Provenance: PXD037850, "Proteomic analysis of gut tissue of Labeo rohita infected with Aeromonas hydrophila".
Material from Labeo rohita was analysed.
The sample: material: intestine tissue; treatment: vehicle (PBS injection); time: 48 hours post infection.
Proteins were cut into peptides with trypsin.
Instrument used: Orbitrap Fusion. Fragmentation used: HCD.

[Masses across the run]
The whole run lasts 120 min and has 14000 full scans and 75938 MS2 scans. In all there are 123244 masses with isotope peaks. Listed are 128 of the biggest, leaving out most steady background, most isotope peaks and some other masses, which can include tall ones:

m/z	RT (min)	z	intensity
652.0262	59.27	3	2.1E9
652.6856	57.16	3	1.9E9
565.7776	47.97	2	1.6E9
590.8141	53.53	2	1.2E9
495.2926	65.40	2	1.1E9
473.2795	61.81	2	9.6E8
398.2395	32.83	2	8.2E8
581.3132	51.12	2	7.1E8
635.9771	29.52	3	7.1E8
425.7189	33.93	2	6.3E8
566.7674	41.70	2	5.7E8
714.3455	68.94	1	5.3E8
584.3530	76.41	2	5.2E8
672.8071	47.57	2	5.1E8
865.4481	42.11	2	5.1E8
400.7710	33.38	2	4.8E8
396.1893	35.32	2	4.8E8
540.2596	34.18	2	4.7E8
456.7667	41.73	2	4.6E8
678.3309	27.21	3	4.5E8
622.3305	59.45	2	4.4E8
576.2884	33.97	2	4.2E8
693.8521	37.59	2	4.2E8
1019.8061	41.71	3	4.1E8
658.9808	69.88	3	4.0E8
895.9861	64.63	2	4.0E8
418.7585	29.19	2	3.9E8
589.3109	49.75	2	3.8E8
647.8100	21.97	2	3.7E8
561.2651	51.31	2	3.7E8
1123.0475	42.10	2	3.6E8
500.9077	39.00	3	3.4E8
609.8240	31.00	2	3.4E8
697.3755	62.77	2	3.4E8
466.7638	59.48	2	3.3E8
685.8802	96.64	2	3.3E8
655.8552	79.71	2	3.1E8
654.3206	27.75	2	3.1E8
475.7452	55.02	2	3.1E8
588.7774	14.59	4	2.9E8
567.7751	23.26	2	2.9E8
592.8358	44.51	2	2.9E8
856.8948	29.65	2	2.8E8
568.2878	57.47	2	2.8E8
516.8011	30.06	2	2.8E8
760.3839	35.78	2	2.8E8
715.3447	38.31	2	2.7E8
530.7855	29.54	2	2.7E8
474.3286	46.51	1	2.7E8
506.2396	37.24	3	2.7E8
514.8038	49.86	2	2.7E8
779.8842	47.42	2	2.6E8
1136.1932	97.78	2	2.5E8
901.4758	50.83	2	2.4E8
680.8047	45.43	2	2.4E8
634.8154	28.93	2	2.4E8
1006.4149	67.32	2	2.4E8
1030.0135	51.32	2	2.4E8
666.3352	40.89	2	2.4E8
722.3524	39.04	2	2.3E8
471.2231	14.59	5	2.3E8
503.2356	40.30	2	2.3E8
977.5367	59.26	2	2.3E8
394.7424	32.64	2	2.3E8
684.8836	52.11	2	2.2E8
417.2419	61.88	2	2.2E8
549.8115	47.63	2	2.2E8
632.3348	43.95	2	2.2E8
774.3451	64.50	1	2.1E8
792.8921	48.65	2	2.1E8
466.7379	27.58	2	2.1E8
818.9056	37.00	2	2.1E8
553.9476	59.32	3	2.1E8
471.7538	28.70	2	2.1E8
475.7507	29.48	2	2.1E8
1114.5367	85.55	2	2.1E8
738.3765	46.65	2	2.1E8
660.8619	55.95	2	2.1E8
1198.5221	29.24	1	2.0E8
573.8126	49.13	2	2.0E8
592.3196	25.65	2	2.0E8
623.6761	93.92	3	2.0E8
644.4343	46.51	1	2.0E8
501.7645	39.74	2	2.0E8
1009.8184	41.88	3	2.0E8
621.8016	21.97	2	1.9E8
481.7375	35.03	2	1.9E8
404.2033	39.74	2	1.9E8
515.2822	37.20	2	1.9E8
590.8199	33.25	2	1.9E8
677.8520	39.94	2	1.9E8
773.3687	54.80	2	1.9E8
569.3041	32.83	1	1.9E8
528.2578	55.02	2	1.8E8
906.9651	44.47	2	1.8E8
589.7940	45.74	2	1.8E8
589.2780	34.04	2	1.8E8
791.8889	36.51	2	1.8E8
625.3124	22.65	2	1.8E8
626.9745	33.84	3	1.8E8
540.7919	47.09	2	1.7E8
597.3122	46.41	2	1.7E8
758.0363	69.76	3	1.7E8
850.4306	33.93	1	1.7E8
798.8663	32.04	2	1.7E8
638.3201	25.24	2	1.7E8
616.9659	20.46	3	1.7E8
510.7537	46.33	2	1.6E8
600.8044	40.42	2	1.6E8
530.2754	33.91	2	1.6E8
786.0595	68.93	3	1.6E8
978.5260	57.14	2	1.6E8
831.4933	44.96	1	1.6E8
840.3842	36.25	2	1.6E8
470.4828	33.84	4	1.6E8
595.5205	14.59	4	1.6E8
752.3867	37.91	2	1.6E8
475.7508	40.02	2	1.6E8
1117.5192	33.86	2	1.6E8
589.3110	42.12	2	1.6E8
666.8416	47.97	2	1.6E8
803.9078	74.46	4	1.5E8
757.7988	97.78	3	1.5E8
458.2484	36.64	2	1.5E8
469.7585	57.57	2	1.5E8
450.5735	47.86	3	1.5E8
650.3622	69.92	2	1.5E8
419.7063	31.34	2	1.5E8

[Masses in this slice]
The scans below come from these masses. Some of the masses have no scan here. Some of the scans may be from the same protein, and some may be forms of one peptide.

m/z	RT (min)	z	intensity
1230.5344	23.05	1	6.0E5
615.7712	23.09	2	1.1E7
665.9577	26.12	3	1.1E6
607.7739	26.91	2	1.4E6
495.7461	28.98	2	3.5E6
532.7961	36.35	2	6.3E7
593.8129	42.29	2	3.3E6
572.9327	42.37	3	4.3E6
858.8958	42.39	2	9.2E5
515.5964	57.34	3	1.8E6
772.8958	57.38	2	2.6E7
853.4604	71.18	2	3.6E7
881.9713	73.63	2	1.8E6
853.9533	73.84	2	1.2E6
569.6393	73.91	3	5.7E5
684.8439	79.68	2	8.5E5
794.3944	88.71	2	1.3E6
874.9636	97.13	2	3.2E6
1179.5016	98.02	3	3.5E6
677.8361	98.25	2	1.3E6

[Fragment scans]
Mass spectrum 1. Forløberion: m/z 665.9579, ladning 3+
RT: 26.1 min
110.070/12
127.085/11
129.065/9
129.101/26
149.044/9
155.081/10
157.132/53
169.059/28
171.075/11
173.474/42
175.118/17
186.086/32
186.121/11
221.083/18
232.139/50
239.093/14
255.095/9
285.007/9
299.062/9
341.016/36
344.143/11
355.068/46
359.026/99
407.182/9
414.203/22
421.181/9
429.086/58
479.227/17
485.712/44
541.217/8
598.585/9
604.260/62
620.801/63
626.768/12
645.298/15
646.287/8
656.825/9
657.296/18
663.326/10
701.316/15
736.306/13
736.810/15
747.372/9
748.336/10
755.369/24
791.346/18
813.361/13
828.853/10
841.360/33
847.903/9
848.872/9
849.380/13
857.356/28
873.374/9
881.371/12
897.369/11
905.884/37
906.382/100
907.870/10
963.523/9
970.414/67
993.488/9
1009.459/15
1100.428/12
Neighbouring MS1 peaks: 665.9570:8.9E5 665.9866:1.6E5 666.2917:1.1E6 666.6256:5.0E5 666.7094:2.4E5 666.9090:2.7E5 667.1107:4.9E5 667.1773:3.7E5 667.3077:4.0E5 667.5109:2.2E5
Marked peaks: y1 +R at 175.12, y7 at 701.32, y10 +PGD at 970.41, y10^2+ at 485.71, y15^2+ at 736.31, y17^2+ +GQ at 828.85, y18^2+ +G at 857.36, y19^2+ +P at 905.88, y19^3+ at 604.26, b2 +GQ at 186.09, y19-NH3^2+ at 897.37, b2-NH3 at 169.06, imm(H) at 110.07, y15^2+ iso1 at 736.81
Peptide candidates: {"GQPGGQGYSGHPGDEGGPGER": "90%"}
Source protein: Collagen alpha-3(VI) chain-like protein (ROHU_018803, A0A498NB91)

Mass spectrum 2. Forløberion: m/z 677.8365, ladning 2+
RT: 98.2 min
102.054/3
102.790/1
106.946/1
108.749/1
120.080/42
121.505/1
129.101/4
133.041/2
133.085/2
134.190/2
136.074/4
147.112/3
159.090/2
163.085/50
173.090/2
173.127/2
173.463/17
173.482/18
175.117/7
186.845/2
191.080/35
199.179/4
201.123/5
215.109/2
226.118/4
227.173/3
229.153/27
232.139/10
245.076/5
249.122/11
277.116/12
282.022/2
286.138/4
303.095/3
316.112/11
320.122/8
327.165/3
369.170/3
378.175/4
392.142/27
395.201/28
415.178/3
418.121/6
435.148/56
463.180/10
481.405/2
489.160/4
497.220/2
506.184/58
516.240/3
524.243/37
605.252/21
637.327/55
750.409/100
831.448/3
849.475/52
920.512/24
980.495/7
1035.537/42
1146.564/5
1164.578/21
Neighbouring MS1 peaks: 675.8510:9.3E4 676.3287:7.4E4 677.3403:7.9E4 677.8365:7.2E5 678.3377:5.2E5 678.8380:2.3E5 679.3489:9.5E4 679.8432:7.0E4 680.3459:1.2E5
Marked peaks: y1 +R at 175.12, y2 +G at 232.14, y3 +Y at 395.20, y4 +E at 524.24, y5 +L at 637.33, y6 +L at 750.41, y7 +V at 849.48, y8 +A at 920.51, y9 +D at 1035.54, y10 +E at 1164.58, b1 +[Carbamyl]-F at 191.08, b2 +E at 320.12, b3 +D at 435.15, b4 +A at 506.18, b5 +V at 605.25, y2-NH3 at 215.11, y3-NH3 at 378.18, y10-H2O at 1146.56, a1 at 163.09, internal LL-CO at 199.18, internal LL at 227.17, internal ED at 245.08, internal DAV at 286.14, internal EDA at 316.11, internal EDAV at 415.18, imm(E) at 102.05, imm(F) at 120.08, imm(Y) at 136.07
Peptide candidates: {"[Carbamyl]-FEDAVLLEYGR": "90%"}
Source protein: Collagen alpha-3(VI) chain-like protein (ROHU_018803, A0A498NB91)

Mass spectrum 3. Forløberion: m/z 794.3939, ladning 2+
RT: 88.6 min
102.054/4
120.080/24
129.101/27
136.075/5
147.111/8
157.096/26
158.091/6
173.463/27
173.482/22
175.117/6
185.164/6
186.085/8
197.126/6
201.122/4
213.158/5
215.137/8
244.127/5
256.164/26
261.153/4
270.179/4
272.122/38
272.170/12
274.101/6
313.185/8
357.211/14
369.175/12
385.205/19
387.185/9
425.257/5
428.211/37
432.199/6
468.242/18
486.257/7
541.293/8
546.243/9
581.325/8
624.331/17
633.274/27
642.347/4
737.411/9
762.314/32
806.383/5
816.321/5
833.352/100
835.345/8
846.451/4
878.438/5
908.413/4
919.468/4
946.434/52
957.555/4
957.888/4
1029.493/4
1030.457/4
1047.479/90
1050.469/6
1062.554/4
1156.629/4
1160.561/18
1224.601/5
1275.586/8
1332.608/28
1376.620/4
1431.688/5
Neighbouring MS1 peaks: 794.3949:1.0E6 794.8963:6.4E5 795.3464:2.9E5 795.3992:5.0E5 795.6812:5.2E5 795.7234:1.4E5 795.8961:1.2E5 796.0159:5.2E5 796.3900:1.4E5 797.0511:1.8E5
Marked peaks: y1 +R at 175.12, y2 +P at 272.17, y3 +C[Carbamidomethyl] at 432.20, y4 +N at 546.24, y5 +S at 633.27, y6 +E at 762.31, y7 +A at 833.35, y8 +I at 946.43, y9 +T at 1047.48, y10 +I at 1160.56, y11 +D at 1275.59, y12 +G at 1332.61, y13 +V at 1431.69, b1 +[Carbamyl]-L at 157.10, b2 +V at 256.16, b3 +G at 313.19, b4 +D at 428.21, b5 +I at 541.29, b6 +T at 642.35, y1-NH3 at 158.09, y7-NH3 at 816.32, y9-NH3 at 1030.46, b6-H2O at 624.33, b7-H2O at 737.41, a1 at 129.10, internal IT-H2O at 197.13, internal IT at 215.14, internal VGD at 272.12, internal VGDI at 385.21, internal GDIT at 387.19, imm(E) at 102.05
Peptide candidates: {"[Carbamyl]-LVGDITIAESNC[Carbamidomethyl]PR": "90%"}
Source protein: Collagen alpha-3(VI) chain-like protein (ROHU_018803, A0A498NB91)

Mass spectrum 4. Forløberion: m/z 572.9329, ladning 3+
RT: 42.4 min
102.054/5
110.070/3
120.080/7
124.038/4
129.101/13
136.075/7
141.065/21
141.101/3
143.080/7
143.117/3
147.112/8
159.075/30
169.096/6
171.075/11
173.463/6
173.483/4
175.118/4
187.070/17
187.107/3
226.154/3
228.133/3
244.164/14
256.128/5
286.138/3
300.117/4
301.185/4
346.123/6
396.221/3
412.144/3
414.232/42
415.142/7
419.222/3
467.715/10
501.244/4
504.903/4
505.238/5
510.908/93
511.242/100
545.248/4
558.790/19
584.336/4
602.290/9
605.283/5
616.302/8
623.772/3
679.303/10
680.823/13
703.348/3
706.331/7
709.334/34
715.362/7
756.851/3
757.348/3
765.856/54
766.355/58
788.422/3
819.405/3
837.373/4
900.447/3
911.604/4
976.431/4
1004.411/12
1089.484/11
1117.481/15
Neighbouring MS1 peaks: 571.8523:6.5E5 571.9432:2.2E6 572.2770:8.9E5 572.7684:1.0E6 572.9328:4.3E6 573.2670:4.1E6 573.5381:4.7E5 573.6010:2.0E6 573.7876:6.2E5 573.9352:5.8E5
Marked peaks: y1 +K at 147.11, y2 +P at 244.16, y3 +G at 301.19, y4 +P[Oxidation] at 414.23, y6 +GI at 584.34, y8 +GF at 788.42, y11^2+ +GRD at 558.79, y12^2+ +D at 616.30, y13^2+ +E at 680.82, y14^2+ +G at 709.33, y15^2+ +P[Oxidation] at 765.86, y15^3+ at 510.91, b2 +GE at 187.07, b3 +P[Oxidation] at 300.12, y1-H2O at 129.10, y2-H2O at 226.15, y4-H2O at 396.22, y15-H2O^2+ at 756.85, y15-NH3^2+ at 757.35, a2 at 159.08, internal P[Oxidation]GED at 415.14, imm(E) at 102.05, imm(F) at 120.08, y15^3+ iso1 at 511.24, y15^2+ iso1 at 766.36
Peptide candidates: {"GEP[Oxidation]GEDGRDGFGIP[Oxidation]GPK": "90%"}
Source protein: Collagen alpha-3(VI) chain-like protein (ROHU_018803, A0A498NB91)

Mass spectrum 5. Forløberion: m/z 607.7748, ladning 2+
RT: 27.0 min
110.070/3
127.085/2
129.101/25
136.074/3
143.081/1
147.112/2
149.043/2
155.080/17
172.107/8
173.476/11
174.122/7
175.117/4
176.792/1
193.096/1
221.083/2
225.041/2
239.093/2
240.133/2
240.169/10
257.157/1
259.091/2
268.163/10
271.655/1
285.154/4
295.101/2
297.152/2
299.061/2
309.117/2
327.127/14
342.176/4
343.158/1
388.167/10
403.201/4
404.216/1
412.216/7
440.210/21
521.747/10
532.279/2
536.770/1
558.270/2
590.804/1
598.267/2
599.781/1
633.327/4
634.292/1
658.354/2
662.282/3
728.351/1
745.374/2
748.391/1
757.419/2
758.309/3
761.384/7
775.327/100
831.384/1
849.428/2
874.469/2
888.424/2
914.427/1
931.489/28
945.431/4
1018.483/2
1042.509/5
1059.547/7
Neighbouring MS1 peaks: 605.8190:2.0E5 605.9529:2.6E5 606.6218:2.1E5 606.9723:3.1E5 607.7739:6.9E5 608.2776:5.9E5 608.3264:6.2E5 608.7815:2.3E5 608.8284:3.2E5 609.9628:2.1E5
Marked peaks: y1 +R at 175.12, y3 +NN at 403.20, y6 +GSD at 662.28, y7 +P[Oxidation] at 775.33, y7^2+ at 388.17, y9 +GI at 945.43, y10^2+ +P at 521.75, b4 at 327.13, b5 +I at 440.21, b4-H2O at 309.12, a5 at 412.22, internal PG-CO at 127.09, internal PG at 155.08, internal PGI at 268.16
Peptide candidates: {"GDPGIP[Oxidation]GSDNNR": "90%"}
Source protein: Collagen alpha-3(VI) chain-like protein (ROHU_018803, A0A498NB91)

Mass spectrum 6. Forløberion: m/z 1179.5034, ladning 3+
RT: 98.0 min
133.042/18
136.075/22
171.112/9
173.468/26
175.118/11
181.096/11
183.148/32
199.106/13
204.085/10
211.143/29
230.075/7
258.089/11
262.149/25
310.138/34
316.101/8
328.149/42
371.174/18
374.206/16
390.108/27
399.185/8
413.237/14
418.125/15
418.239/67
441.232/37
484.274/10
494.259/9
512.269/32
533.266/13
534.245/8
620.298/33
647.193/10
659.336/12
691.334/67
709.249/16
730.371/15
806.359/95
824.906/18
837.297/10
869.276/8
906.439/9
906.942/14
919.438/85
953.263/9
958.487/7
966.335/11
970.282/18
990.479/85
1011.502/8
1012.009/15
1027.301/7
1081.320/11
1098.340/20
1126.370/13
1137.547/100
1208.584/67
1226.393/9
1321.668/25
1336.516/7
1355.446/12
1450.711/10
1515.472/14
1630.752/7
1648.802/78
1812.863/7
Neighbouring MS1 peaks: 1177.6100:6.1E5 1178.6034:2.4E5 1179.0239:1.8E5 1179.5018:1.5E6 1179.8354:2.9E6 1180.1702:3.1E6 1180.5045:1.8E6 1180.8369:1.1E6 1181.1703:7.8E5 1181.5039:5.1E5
Marked peaks: y1 +R at 175.12, y2 +S at 262.15, y4 +GV at 418.24, y5 +D at 533.27, y6 +S at 620.30, y7 +A at 691.33, y8 +D at 806.36, y9 +L at 919.44, y10 +A at 990.48, y11 +F at 1137.55, y12 +A at 1208.58, y13 +L at 1321.67, y14 +E at 1450.71, y16 +PT at 1648.80, y16^2+ at 824.91, y17^2+ +Y at 906.44, y19^2+ +PL at 1011.50, b2 +DN at 230.08, b3 +C[Carbamidomethyl] at 390.11, b5 +PC[Carbamidomethyl] at 647.19, b7 +C[Carbamidomethyl]Y at 970.28, b8 +G at 1027.30, b9 +A at 1098.34, b10 +Q at 1226.39, b11 +E at 1355.45, b12 +C[Carbamidomethyl] at 1515.47, b7-NH3 at 953.26, b9-NH3 at 1081.32, internal PT-CO at 171.11, internal PT-H2O at 181.10, internal PL-CO at 183.15, internal PT at 199.11, internal PL at 211.14, internal C[Carbamidomethyl]P at 258.09, internal PTE-H2O at 310.14, internal PTE at 328.15, internal C[Carbamidomethyl]PL at 371.17, internal PLY at 374.21, internal PTEL at 441.23, internal PTELA at 512.27, internal PTELAF at 659.34, imm(C(cam)) at 133.04, imm(Y) at 136.08, y17^2+ iso1 at 906.94, y19^2+ iso1 at 1012.01
Peptide candidates: {"DNC[Carbamidomethyl]PC[Carbamidomethyl]C[Carbamidomethyl]YGAQEC[Carbamidomethyl]PLYPTELAFALDASDGVSR": "99%"}
Source protein: Collagen alpha-3(VI) chain-like protein (ROHU_018803, A0A498NB91)

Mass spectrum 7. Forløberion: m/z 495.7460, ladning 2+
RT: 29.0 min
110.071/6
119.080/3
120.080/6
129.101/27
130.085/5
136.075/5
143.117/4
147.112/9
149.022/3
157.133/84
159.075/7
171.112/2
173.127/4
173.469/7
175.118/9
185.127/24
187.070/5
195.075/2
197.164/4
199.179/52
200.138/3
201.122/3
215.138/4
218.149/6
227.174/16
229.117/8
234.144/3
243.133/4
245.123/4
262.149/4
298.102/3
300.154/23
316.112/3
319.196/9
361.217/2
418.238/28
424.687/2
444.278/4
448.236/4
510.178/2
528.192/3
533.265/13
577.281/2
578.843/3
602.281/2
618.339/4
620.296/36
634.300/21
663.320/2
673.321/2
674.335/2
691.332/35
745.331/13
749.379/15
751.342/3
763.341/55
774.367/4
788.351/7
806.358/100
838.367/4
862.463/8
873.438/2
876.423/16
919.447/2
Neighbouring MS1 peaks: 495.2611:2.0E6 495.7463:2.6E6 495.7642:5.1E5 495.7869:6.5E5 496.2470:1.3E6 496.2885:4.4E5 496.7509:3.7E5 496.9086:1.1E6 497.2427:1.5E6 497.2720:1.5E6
Against scan 6, this peptide measures about 2546.01 Da lighter. The peaks in common include that scan's y1, y2, y4, y5, y6, y7, y8 and y9.
Marked peaks: y1 +R at 175.12, y2 +S at 262.15, y3 +V at 361.22, y4 +G at 418.24, y5 +D at 533.27, y6 +S at 620.30, y7 +A at 691.33, y8 +D at 806.36, y9 +L at 919.45, b2 +AL at 185.13, b3 +D at 300.15, y2-NH3 at 245.12, y6-H2O at 602.28, y7-H2O at 673.32, y8-H2O at 788.35, a2 at 157.13, internal AS at 159.08, internal DA at 187.07, internal LD-CO at 201.12, internal LD at 229.12
Peptide candidates: {"ALDASDGVSR": "99%"}
Source protein: Collagen alpha-3(VI) chain-like protein (ROHU_018803, A0A498NB91)

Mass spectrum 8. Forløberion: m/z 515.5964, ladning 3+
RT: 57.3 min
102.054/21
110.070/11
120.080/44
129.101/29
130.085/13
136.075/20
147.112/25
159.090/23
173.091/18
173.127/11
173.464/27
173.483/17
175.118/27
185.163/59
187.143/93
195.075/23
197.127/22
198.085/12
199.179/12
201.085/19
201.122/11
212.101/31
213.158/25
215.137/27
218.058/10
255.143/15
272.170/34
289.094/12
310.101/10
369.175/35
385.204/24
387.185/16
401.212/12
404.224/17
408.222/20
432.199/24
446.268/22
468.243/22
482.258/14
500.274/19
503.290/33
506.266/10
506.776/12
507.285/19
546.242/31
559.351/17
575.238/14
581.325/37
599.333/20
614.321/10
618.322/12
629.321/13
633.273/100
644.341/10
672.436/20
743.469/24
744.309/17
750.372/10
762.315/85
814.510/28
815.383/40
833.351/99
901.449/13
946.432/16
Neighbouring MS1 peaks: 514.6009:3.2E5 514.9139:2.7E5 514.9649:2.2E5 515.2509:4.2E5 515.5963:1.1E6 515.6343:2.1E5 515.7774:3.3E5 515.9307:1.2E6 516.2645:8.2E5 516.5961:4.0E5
Against scan 3, the neutral mass is about 43.01 Da lighter. Recurring here: that scan's y1, y2, y3, y4, y5, y6, y7 and y8. Moved by the same mass: that scan's b2 to 213.16, b4 to 385.20, b6 to 599.33.
Marked peaks: y1 +R at 175.12, y2 +P at 272.17, y3 +C[Carbamidomethyl] at 432.20, y4 +N at 546.24, y5 +S at 633.27, y6 +E at 762.32, y7 +A at 833.35, y8 +I at 946.43, b2 +LV at 213.16, b4 +GD at 385.20, b6 +IT at 599.33, y2-NH3 at 255.14, y6-H2O at 744.31, b6-H2O at 581.33, a2 at 185.16, internal GDIT at 387.19, imm(E) at 102.05
Peptide candidates: {"LVGDITIAESNC[Carbamidomethyl]PR": "99%"}
Source protein: Collagen alpha-3(VI) chain-like protein (ROHU_018803, A0A498NB91)

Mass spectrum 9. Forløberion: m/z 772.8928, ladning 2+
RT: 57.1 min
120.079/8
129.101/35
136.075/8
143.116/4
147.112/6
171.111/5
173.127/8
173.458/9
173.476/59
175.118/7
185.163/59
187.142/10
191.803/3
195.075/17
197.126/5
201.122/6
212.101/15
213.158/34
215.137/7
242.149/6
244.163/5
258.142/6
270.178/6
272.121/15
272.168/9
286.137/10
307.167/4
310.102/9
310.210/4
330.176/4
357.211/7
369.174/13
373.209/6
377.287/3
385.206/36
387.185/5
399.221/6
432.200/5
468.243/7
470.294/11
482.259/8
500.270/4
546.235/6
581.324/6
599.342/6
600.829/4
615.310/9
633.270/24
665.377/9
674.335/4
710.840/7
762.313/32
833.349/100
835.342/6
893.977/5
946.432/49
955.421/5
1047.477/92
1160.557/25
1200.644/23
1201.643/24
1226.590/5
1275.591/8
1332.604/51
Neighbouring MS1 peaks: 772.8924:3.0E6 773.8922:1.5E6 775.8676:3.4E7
Same neutral mass as scan 8, at another charge and at about the same time. Shared peaks include scan 8's y1, y2, y3, y4, y5, y6, y7 and y8.
Marked peaks: y1 +R at 175.12, y2 +P at 272.17, y3 +C[Carbamidomethyl] at 432.20, y4 +N at 546.24, y5 +S at 633.27, y6 +E at 762.31, y7 +A at 833.35, y8 +I at 946.43, y9 +T at 1047.48, y10 +I at 1160.56, y11 +D at 1275.59, y12 +G at 1332.60, b2 +LV at 213.16, b3 +G at 270.18, b4 +D at 385.21, b6 +IT at 599.34, b6-H2O at 581.32, a2 at 185.16, a4 at 357.21, internal IT-CO at 187.14, internal IT-H2O at 197.13, internal IT at 215.14, internal VGD at 272.12, internal GDI at 286.14, internal GDIT at 387.19
Peptide candidates: {"LVGDITIAESNC[Carbamidomethyl]PR": "99%"}
Source protein: Collagen alpha-3(VI) chain-like protein (ROHU_018803, A0A498NB91)

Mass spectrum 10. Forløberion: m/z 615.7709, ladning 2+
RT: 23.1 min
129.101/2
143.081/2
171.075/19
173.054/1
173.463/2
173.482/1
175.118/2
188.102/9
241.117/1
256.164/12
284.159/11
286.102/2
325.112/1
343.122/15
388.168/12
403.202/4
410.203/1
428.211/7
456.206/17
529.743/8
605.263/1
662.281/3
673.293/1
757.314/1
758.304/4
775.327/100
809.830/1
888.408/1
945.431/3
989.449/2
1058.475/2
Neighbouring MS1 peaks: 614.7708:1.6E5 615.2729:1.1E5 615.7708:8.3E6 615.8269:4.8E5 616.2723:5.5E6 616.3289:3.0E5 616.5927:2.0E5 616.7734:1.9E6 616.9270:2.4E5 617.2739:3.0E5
Relative to scan 5, the neutral mass is about 15.99 Da heavier. The peaks in common include that scan's y1, y3, y6, y7, y7^2+ and y9. Moved by the same mass, divided by the ion's charge: scan 5's b4 to 343.12, b5 to 456.21, y10^2+ to 529.74.
Marked peaks: y1 +R at 175.12, y3 +NN at 403.20, y5 +SD at 605.26, y6 +G at 662.28, y7 +P[Oxidation] at 775.33, y7^2+ at 388.17, y8 +I at 888.41, y9 +G at 945.43, y10 +P[Oxidation] at 1058.48, y10^2+ at 529.74, b2 +GD at 173.05, b3 +P[Oxidation] at 286.10, b4 +G at 343.12, b5 +I at 456.21, y7-H2O at 757.31, y7-NH3 at 758.30, b4-H2O at 325.11, a5 at 428.21, internal P[Oxidation]G-CO at 143.08, internal P[Oxidation]G at 171.08, internal P[Oxidation]GI at 284.16
Peptide candidates: {"GDP[Oxidation]GIP[Oxidation]GSDNNR": "90%"}
Source protein: Collagen alpha-3(VI) chain-like protein (ROHU_018803, A0A498NB91)

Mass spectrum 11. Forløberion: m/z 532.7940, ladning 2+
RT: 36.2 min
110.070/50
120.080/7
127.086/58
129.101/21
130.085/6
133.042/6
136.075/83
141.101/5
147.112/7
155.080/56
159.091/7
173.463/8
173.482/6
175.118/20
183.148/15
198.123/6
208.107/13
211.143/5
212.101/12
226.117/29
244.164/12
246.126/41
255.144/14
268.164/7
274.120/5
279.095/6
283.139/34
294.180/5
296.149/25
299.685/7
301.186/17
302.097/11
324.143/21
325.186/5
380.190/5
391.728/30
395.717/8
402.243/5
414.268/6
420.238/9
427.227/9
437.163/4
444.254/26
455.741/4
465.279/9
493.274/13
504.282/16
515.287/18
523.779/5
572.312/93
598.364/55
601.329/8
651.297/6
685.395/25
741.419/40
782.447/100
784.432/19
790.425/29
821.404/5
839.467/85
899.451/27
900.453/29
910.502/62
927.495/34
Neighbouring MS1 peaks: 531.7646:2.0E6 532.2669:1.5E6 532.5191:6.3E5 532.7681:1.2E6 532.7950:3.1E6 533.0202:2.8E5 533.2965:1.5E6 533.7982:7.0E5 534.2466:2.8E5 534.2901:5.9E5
Marked peaks: y1 +R at 175.12, y4 +P[Oxidation]GV at 444.25, y5 +A at 515.29, y6 +G at 572.31, y7 +I at 685.40, y8 +P at 782.45, y8^2+ at 391.73, y9 +G at 839.47, y9^2+ at 420.24, y10 +A at 910.50, y11^2+ +P at 504.28, b2 +GP at 155.08, b3 +A at 226.12, b4 +G at 283.14, b5 +P at 380.19, b6 +I at 493.27, y4-NH3 at 427.23, b3-H2O at 208.11, a2 at 127.09, a3 at 198.12, a4 at 255.14, a6 at 465.28, internal PI-CO at 183.15, internal PI at 211.14, internal GPI at 268.16, internal GPIG at 325.19
Peptide candidates: {"GPAGPIGAP[Oxidation]GVR": "70%", "something else": "30%"}
Source protein: Collagen alpha-3(VI) chain-like protein (ROHU_018803, A0A498NB91), if the peptide is right

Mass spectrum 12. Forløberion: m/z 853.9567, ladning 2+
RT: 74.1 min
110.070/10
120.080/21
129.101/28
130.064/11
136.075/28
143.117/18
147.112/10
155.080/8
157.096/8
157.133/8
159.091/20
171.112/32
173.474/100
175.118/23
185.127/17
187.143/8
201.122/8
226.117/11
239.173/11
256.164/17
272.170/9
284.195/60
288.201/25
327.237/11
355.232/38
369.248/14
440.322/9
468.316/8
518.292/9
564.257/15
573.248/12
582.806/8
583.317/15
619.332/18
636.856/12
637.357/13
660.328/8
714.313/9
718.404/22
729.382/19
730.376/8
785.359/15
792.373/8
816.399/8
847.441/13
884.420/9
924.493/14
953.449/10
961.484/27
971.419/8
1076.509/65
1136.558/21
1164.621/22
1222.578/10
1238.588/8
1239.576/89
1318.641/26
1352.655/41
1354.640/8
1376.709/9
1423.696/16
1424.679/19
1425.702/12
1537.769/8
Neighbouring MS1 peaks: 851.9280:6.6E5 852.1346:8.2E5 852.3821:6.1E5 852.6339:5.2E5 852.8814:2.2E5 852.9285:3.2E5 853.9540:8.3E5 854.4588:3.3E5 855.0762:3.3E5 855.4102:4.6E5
Marked peaks: y1 +R at 175.12, y2 +I at 288.20, y4 +TE at 518.29, y5 +T at 619.33, y6 +V at 718.40, y7 +E at 847.44, y8 +N at 961.48, y9 +N[Deamidated] at 1076.51, y10 +Y at 1239.58, y11 +L at 1352.66, y12 +A at 1423.70, b2 +VA at 171.11, b3 +L at 284.20, b4 +A at 355.23, b5 +L at 468.32, b7-NH3 at 729.38, a2 at 143.12, a4 at 327.24, a5 at 440.32, internal AL-CO at 157.13, internal AL at 185.13, internal VT at 201.12, internal ALA at 256.16, internal ALAL at 369.25, imm(Y) at 136.08
Peptide candidates: {"VALALYN[Deamidated]NEVTTEIR": "85%", "something else": "15%"}
Source protein: Collagen alpha-3(VI) chain-like protein (ROHU_018803, A0A498NB91)

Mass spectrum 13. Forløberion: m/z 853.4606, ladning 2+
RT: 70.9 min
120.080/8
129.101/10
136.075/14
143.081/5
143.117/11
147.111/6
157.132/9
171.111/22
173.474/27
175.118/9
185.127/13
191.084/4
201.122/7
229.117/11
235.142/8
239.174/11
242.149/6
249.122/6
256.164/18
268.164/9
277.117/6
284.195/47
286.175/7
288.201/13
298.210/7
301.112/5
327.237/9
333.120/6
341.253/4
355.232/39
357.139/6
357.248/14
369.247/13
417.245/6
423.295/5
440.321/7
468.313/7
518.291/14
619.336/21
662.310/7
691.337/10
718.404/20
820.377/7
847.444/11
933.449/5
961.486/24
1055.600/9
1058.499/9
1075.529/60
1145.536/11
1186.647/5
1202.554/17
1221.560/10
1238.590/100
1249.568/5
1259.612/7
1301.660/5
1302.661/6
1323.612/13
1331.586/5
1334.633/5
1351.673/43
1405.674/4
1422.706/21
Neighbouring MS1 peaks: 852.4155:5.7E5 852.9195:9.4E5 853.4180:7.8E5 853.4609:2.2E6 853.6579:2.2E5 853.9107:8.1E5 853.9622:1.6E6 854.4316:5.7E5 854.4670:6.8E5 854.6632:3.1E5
Against scan 12, the neutral mass is about 0.99 Da lighter. The peaks in common include scan 12's b5, y1, y2, y4, y5, y6, y7 and y8. Shifted by that mass: scan 12's y9 to 1075.53, y10 to 1238.59, y11 to 1351.67, y12 to 1422.71.
Marked peaks: y1 +R at 175.12, y2 +I at 288.20, y3 +E at 417.25, y4 +T at 518.29, y5 +T at 619.34, y6 +V at 718.40, y7 +E at 847.44, y8 +N at 961.49, y9 +N at 1075.53, y10 +Y at 1238.59, y11 +L at 1351.67, y12 +A at 1422.71, b2 +VA at 171.11, b3 +L at 284.20, b4 +A at 355.23, b5 +L at 468.31, y9-NH3 at 1058.50, y10-NH3 at 1221.56, y12-NH3 at 1405.67, a2 at 143.12, a4 at 327.24, a5 at 440.32, internal AL-CO at 157.13, internal AL at 185.13, internal VT at 201.12, internal EV at 229.12, internal ALA at 256.16, internal LAL at 298.21, internal ALAL at 369.25, imm(Y) at 136.08
Peptide candidates: {"VALALYNNEVTTEIR": "99%"}
Source protein: Collagen alpha-3(VI) chain-like protein (ROHU_018803, A0A498NB91)

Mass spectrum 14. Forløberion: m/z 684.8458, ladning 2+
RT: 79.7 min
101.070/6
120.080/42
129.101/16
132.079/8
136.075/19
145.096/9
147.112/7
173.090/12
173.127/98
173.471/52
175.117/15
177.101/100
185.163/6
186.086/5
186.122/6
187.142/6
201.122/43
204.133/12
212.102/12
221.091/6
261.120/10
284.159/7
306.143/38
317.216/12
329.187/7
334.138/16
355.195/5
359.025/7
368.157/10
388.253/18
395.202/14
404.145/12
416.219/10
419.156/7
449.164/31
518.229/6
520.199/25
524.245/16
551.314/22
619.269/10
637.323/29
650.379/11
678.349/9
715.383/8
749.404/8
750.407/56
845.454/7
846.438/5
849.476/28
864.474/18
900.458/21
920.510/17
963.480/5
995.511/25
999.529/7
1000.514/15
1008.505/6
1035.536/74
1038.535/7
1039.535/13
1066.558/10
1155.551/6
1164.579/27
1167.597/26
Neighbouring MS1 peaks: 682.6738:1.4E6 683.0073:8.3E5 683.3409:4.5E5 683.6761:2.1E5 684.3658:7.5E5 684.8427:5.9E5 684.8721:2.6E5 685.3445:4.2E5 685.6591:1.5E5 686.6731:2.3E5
Compared with scan 2, the neutral mass is about 14.02 Da heavier. Recurring here: that scan's y3, y4, y5, y6, y7, y8, y9 and y10. Moved by the same mass: that scan's b2 to 334.14, b3 to 449.16, b4 to 520.20, b5 to 619.27.
Marked peaks: y1 +R at 175.12, y3 +YG at 395.20, y4 +E at 524.25, y5 +L at 637.32, y6 +L at 750.41, y7 +V at 849.48, y8 +A at 920.51, y9 +D at 1035.54, y10 +E at 1164.58, b2 +[Carbamidomethyl]-FE at 334.14, b3 +D at 449.16, b4 +A at 520.20, b5 +V at 619.27, a1 at 177.10, a2 at 306.14, internal YG at 221.09, imm(F) at 120.08, imm(Y) at 136.08
Peptide candidates: {"[Carbamidomethyl]-FEDAVLLEYGR": "85%", "something else": "15%"}
Source protein: Collagen alpha-3(VI) chain-like protein (ROHU_018803, A0A498NB91)

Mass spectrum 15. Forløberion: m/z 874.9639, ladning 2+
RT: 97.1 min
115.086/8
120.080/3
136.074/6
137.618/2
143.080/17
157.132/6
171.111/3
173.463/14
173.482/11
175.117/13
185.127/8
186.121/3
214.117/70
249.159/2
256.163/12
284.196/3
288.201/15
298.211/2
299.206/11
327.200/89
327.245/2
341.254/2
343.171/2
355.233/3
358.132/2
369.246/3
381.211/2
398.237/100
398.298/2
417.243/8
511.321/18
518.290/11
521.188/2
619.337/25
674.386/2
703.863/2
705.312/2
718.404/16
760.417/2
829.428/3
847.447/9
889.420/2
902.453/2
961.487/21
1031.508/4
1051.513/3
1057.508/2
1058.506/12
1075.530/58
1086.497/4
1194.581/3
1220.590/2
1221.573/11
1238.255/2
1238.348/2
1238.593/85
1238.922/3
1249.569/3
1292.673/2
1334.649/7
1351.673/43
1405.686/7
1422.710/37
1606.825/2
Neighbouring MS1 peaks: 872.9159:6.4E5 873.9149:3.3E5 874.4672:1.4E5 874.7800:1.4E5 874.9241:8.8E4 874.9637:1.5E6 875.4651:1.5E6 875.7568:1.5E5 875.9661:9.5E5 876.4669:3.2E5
Against scan 13, the neutral mass is about 43.01 Da heavier. Shared peaks include that scan's y5, y6, y7, y8, y9, y10, y11 and y12. Moved by the same mass: scan 13's b2 to 214.12, b3 to 327.20, b4 to 398.24, b5 to 511.32.
Marked peaks: y1 +R at 175.12, y2 +I at 288.20, y3 +E at 417.24, y4 +T at 518.29, y5 +T at 619.34, y6 +V at 718.40, y7 +E at 847.45, y8 +N at 961.49, y9 +N at 1075.53, y10 +Y at 1238.59, y11 +L at 1351.67, y12 +A at 1422.71, y14 +AL at 1606.83, b1 +[Carbamyl]-V at 143.08, b2 +A at 214.12, b3 +L at 327.20, b4 +A at 398.24, b5 +L at 511.32, b6 +Y at 674.39, b9 +NNE at 1031.51, y7-H2O at 829.43, y9-NH3 at 1058.51, y10-H2O at 1220.59, y10-NH3 at 1221.57, y11-NH3 at 1334.65, y12-NH3 at 1405.69, a1 at 115.09, a2 at 186.12, a3 at 299.21, internal AL-CO at 157.13, internal AL at 185.13, internal ALA at 256.16, internal LAL at 298.21, internal NNE at 358.13, internal ALAL at 369.25, imm(Y) at 136.07
Peptide candidates: {"[Carbamyl]-VALALYNNEVTTEIR": "90%"}
Source protein: Collagen alpha-3(VI) chain-like protein (ROHU_018803, A0A498NB91)

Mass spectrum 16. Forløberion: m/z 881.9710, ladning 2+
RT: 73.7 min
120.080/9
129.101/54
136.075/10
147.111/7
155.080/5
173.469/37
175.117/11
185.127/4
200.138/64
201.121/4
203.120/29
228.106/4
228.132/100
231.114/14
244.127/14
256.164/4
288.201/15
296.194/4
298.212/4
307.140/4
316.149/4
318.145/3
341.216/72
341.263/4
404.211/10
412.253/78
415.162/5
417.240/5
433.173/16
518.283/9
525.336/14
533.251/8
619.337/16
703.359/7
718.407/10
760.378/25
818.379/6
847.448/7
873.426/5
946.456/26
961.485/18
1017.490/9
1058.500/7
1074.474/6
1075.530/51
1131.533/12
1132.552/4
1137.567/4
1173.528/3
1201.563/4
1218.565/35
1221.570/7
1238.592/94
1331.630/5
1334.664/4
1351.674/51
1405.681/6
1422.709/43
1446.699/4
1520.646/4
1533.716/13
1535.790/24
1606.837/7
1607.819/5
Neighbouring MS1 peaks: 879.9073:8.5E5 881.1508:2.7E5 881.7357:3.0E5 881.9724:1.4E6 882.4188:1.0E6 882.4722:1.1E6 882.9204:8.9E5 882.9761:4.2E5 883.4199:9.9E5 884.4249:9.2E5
Relative to scan 13, the neutral mass is about 57.02 Da heavier. Recurring here: scan 13's y5, y6, y7, y8, y9, y10, y11 and y12. Moved by the same mass: that scan's b2 to 228.13, b3 to 341.22, b4 to 412.25, b5 to 525.34.
Marked peaks: y1 +R at 175.12, y2 +I at 288.20, y3 +E at 417.24, y5 +TT at 619.34, y6 +V at 718.41, y7 +E at 847.45, y8 +N at 961.49, y9 +N at 1075.53, y10 +Y at 1238.59, y11 +L at 1351.67, y12 +A at 1422.71, y13 +L at 1535.79, y14 +A at 1606.84, b2 +[Carbamidomethyl]-VA at 228.13, b3 +L at 341.22, b4 +A at 412.25, b5 +L at 525.34, y9-NH3 at 1058.50, y10-NH3 at 1221.57, y12-NH3 at 1405.68, a1 at 129.10, a2 at 200.14, internal AL at 185.13, internal VT at 201.12, internal ALA at 256.16, internal LAL at 298.21, imm(Y) at 136.08
Peptide candidates: {"[Carbamidomethyl]-VALALYNNEVTTEIR": "90%"}
Source protein: Collagen alpha-3(VI) chain-like protein (ROHU_018803, A0A498NB91)

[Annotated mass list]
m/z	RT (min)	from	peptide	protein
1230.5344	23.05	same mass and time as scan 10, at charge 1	GDP[Oxidation]GIP[Oxidation]GSDNNR	Collagen alpha-3(VI) chain-like protein (A0A498NB91)
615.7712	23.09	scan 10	GDP[Oxidation]GIP[Oxidation]GSDNNR	Collagen alpha-3(VI) chain-like protein (A0A498NB91)
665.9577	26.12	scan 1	GQPGGQGYSGHPGDEGGPGER	Collagen alpha-3(VI) chain-like protein (A0A498NB91)
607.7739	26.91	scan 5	GDPGIP[Oxidation]GSDNNR	Collagen alpha-3(VI) chain-like protein (A0A498NB91)
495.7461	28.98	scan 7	ALDASDGVSR	Collagen alpha-3(VI) chain-like protein (A0A498NB91)
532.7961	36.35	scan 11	GPAGPIGAP[Oxidation]GVR (uncertain)	Collagen alpha-3(VI) chain-like protein (A0A498NB91), if the peptide is right
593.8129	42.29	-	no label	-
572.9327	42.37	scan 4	GEP[Oxidation]GEDGRDGFGIP[Oxidation]GPK	Collagen alpha-3(VI) chain-like protein (A0A498NB91)
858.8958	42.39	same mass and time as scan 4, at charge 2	GEP[Oxidation]GEDGRDGFGIP[Oxidation]GPK	Collagen alpha-3(VI) chain-like protein (A0A498NB91)
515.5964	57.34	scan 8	LVGDITIAESNC[Carbamidomethyl]PR	Collagen alpha-3(VI) chain-like protein (A0A498NB91)
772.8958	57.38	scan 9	LVGDITIAESNC[Carbamidomethyl]PR	Collagen alpha-3(VI) chain-like protein (A0A498NB91)
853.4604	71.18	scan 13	VALALYNNEVTTEIR	Collagen alpha-3(VI) chain-like protein (A0A498NB91)
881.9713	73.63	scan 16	[Carbamidomethyl]-VALALYNNEVTTEIR	Collagen alpha-3(VI) chain-like protein (A0A498NB91)
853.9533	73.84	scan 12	VALALYN[Deamidated]NEVTTEIR	Collagen alpha-3(VI) chain-like protein (A0A498NB91)
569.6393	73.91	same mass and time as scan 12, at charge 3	VALALYN[Deamidated]NEVTTEIR	Collagen alpha-3(VI) chain-like protein (A0A498NB91)
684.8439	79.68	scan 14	[Carbamidomethyl]-FEDAVLLEYGR	Collagen alpha-3(VI) chain-like protein (A0A498NB91)
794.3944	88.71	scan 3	[Carbamyl]-LVGDITIAESNC[Carbamidomethyl]PR	Collagen alpha-3(VI) chain-like protein (A0A498NB91)
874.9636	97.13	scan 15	[Carbamyl]-VALALYNNEVTTEIR	Collagen alpha-3(VI) chain-like protein (A0A498NB91)
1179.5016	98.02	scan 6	DNC[Carbamidomethyl]PC[Carbamidomethyl]C[Carbamidomethyl]YGAQEC[Carbamidomethyl]PLYPTELAFALDASDGVSR	Collagen alpha-3(VI) chain-like protein (A0A498NB91)
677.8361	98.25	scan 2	[Carbamyl]-FEDAVLLEYGR	Collagen alpha-3(VI) chain-like protein (A0A498NB91)

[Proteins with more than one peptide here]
- Scans 1, 2, 3, 4, 5, 6, 7, 8, 9, 10, 12, 13, 14, 15 and 16: 8 peptides of Collagen alpha-3(VI) chain-like protein (ROHU_018803, A0A498NB91). These scans cover residues 3801-3811, 3866-3886, 3968-3979, 4074-4090, 4157-4187, 4200-4213 and 4217-4231 of its 4941 residues. Scan 11 may belong here too.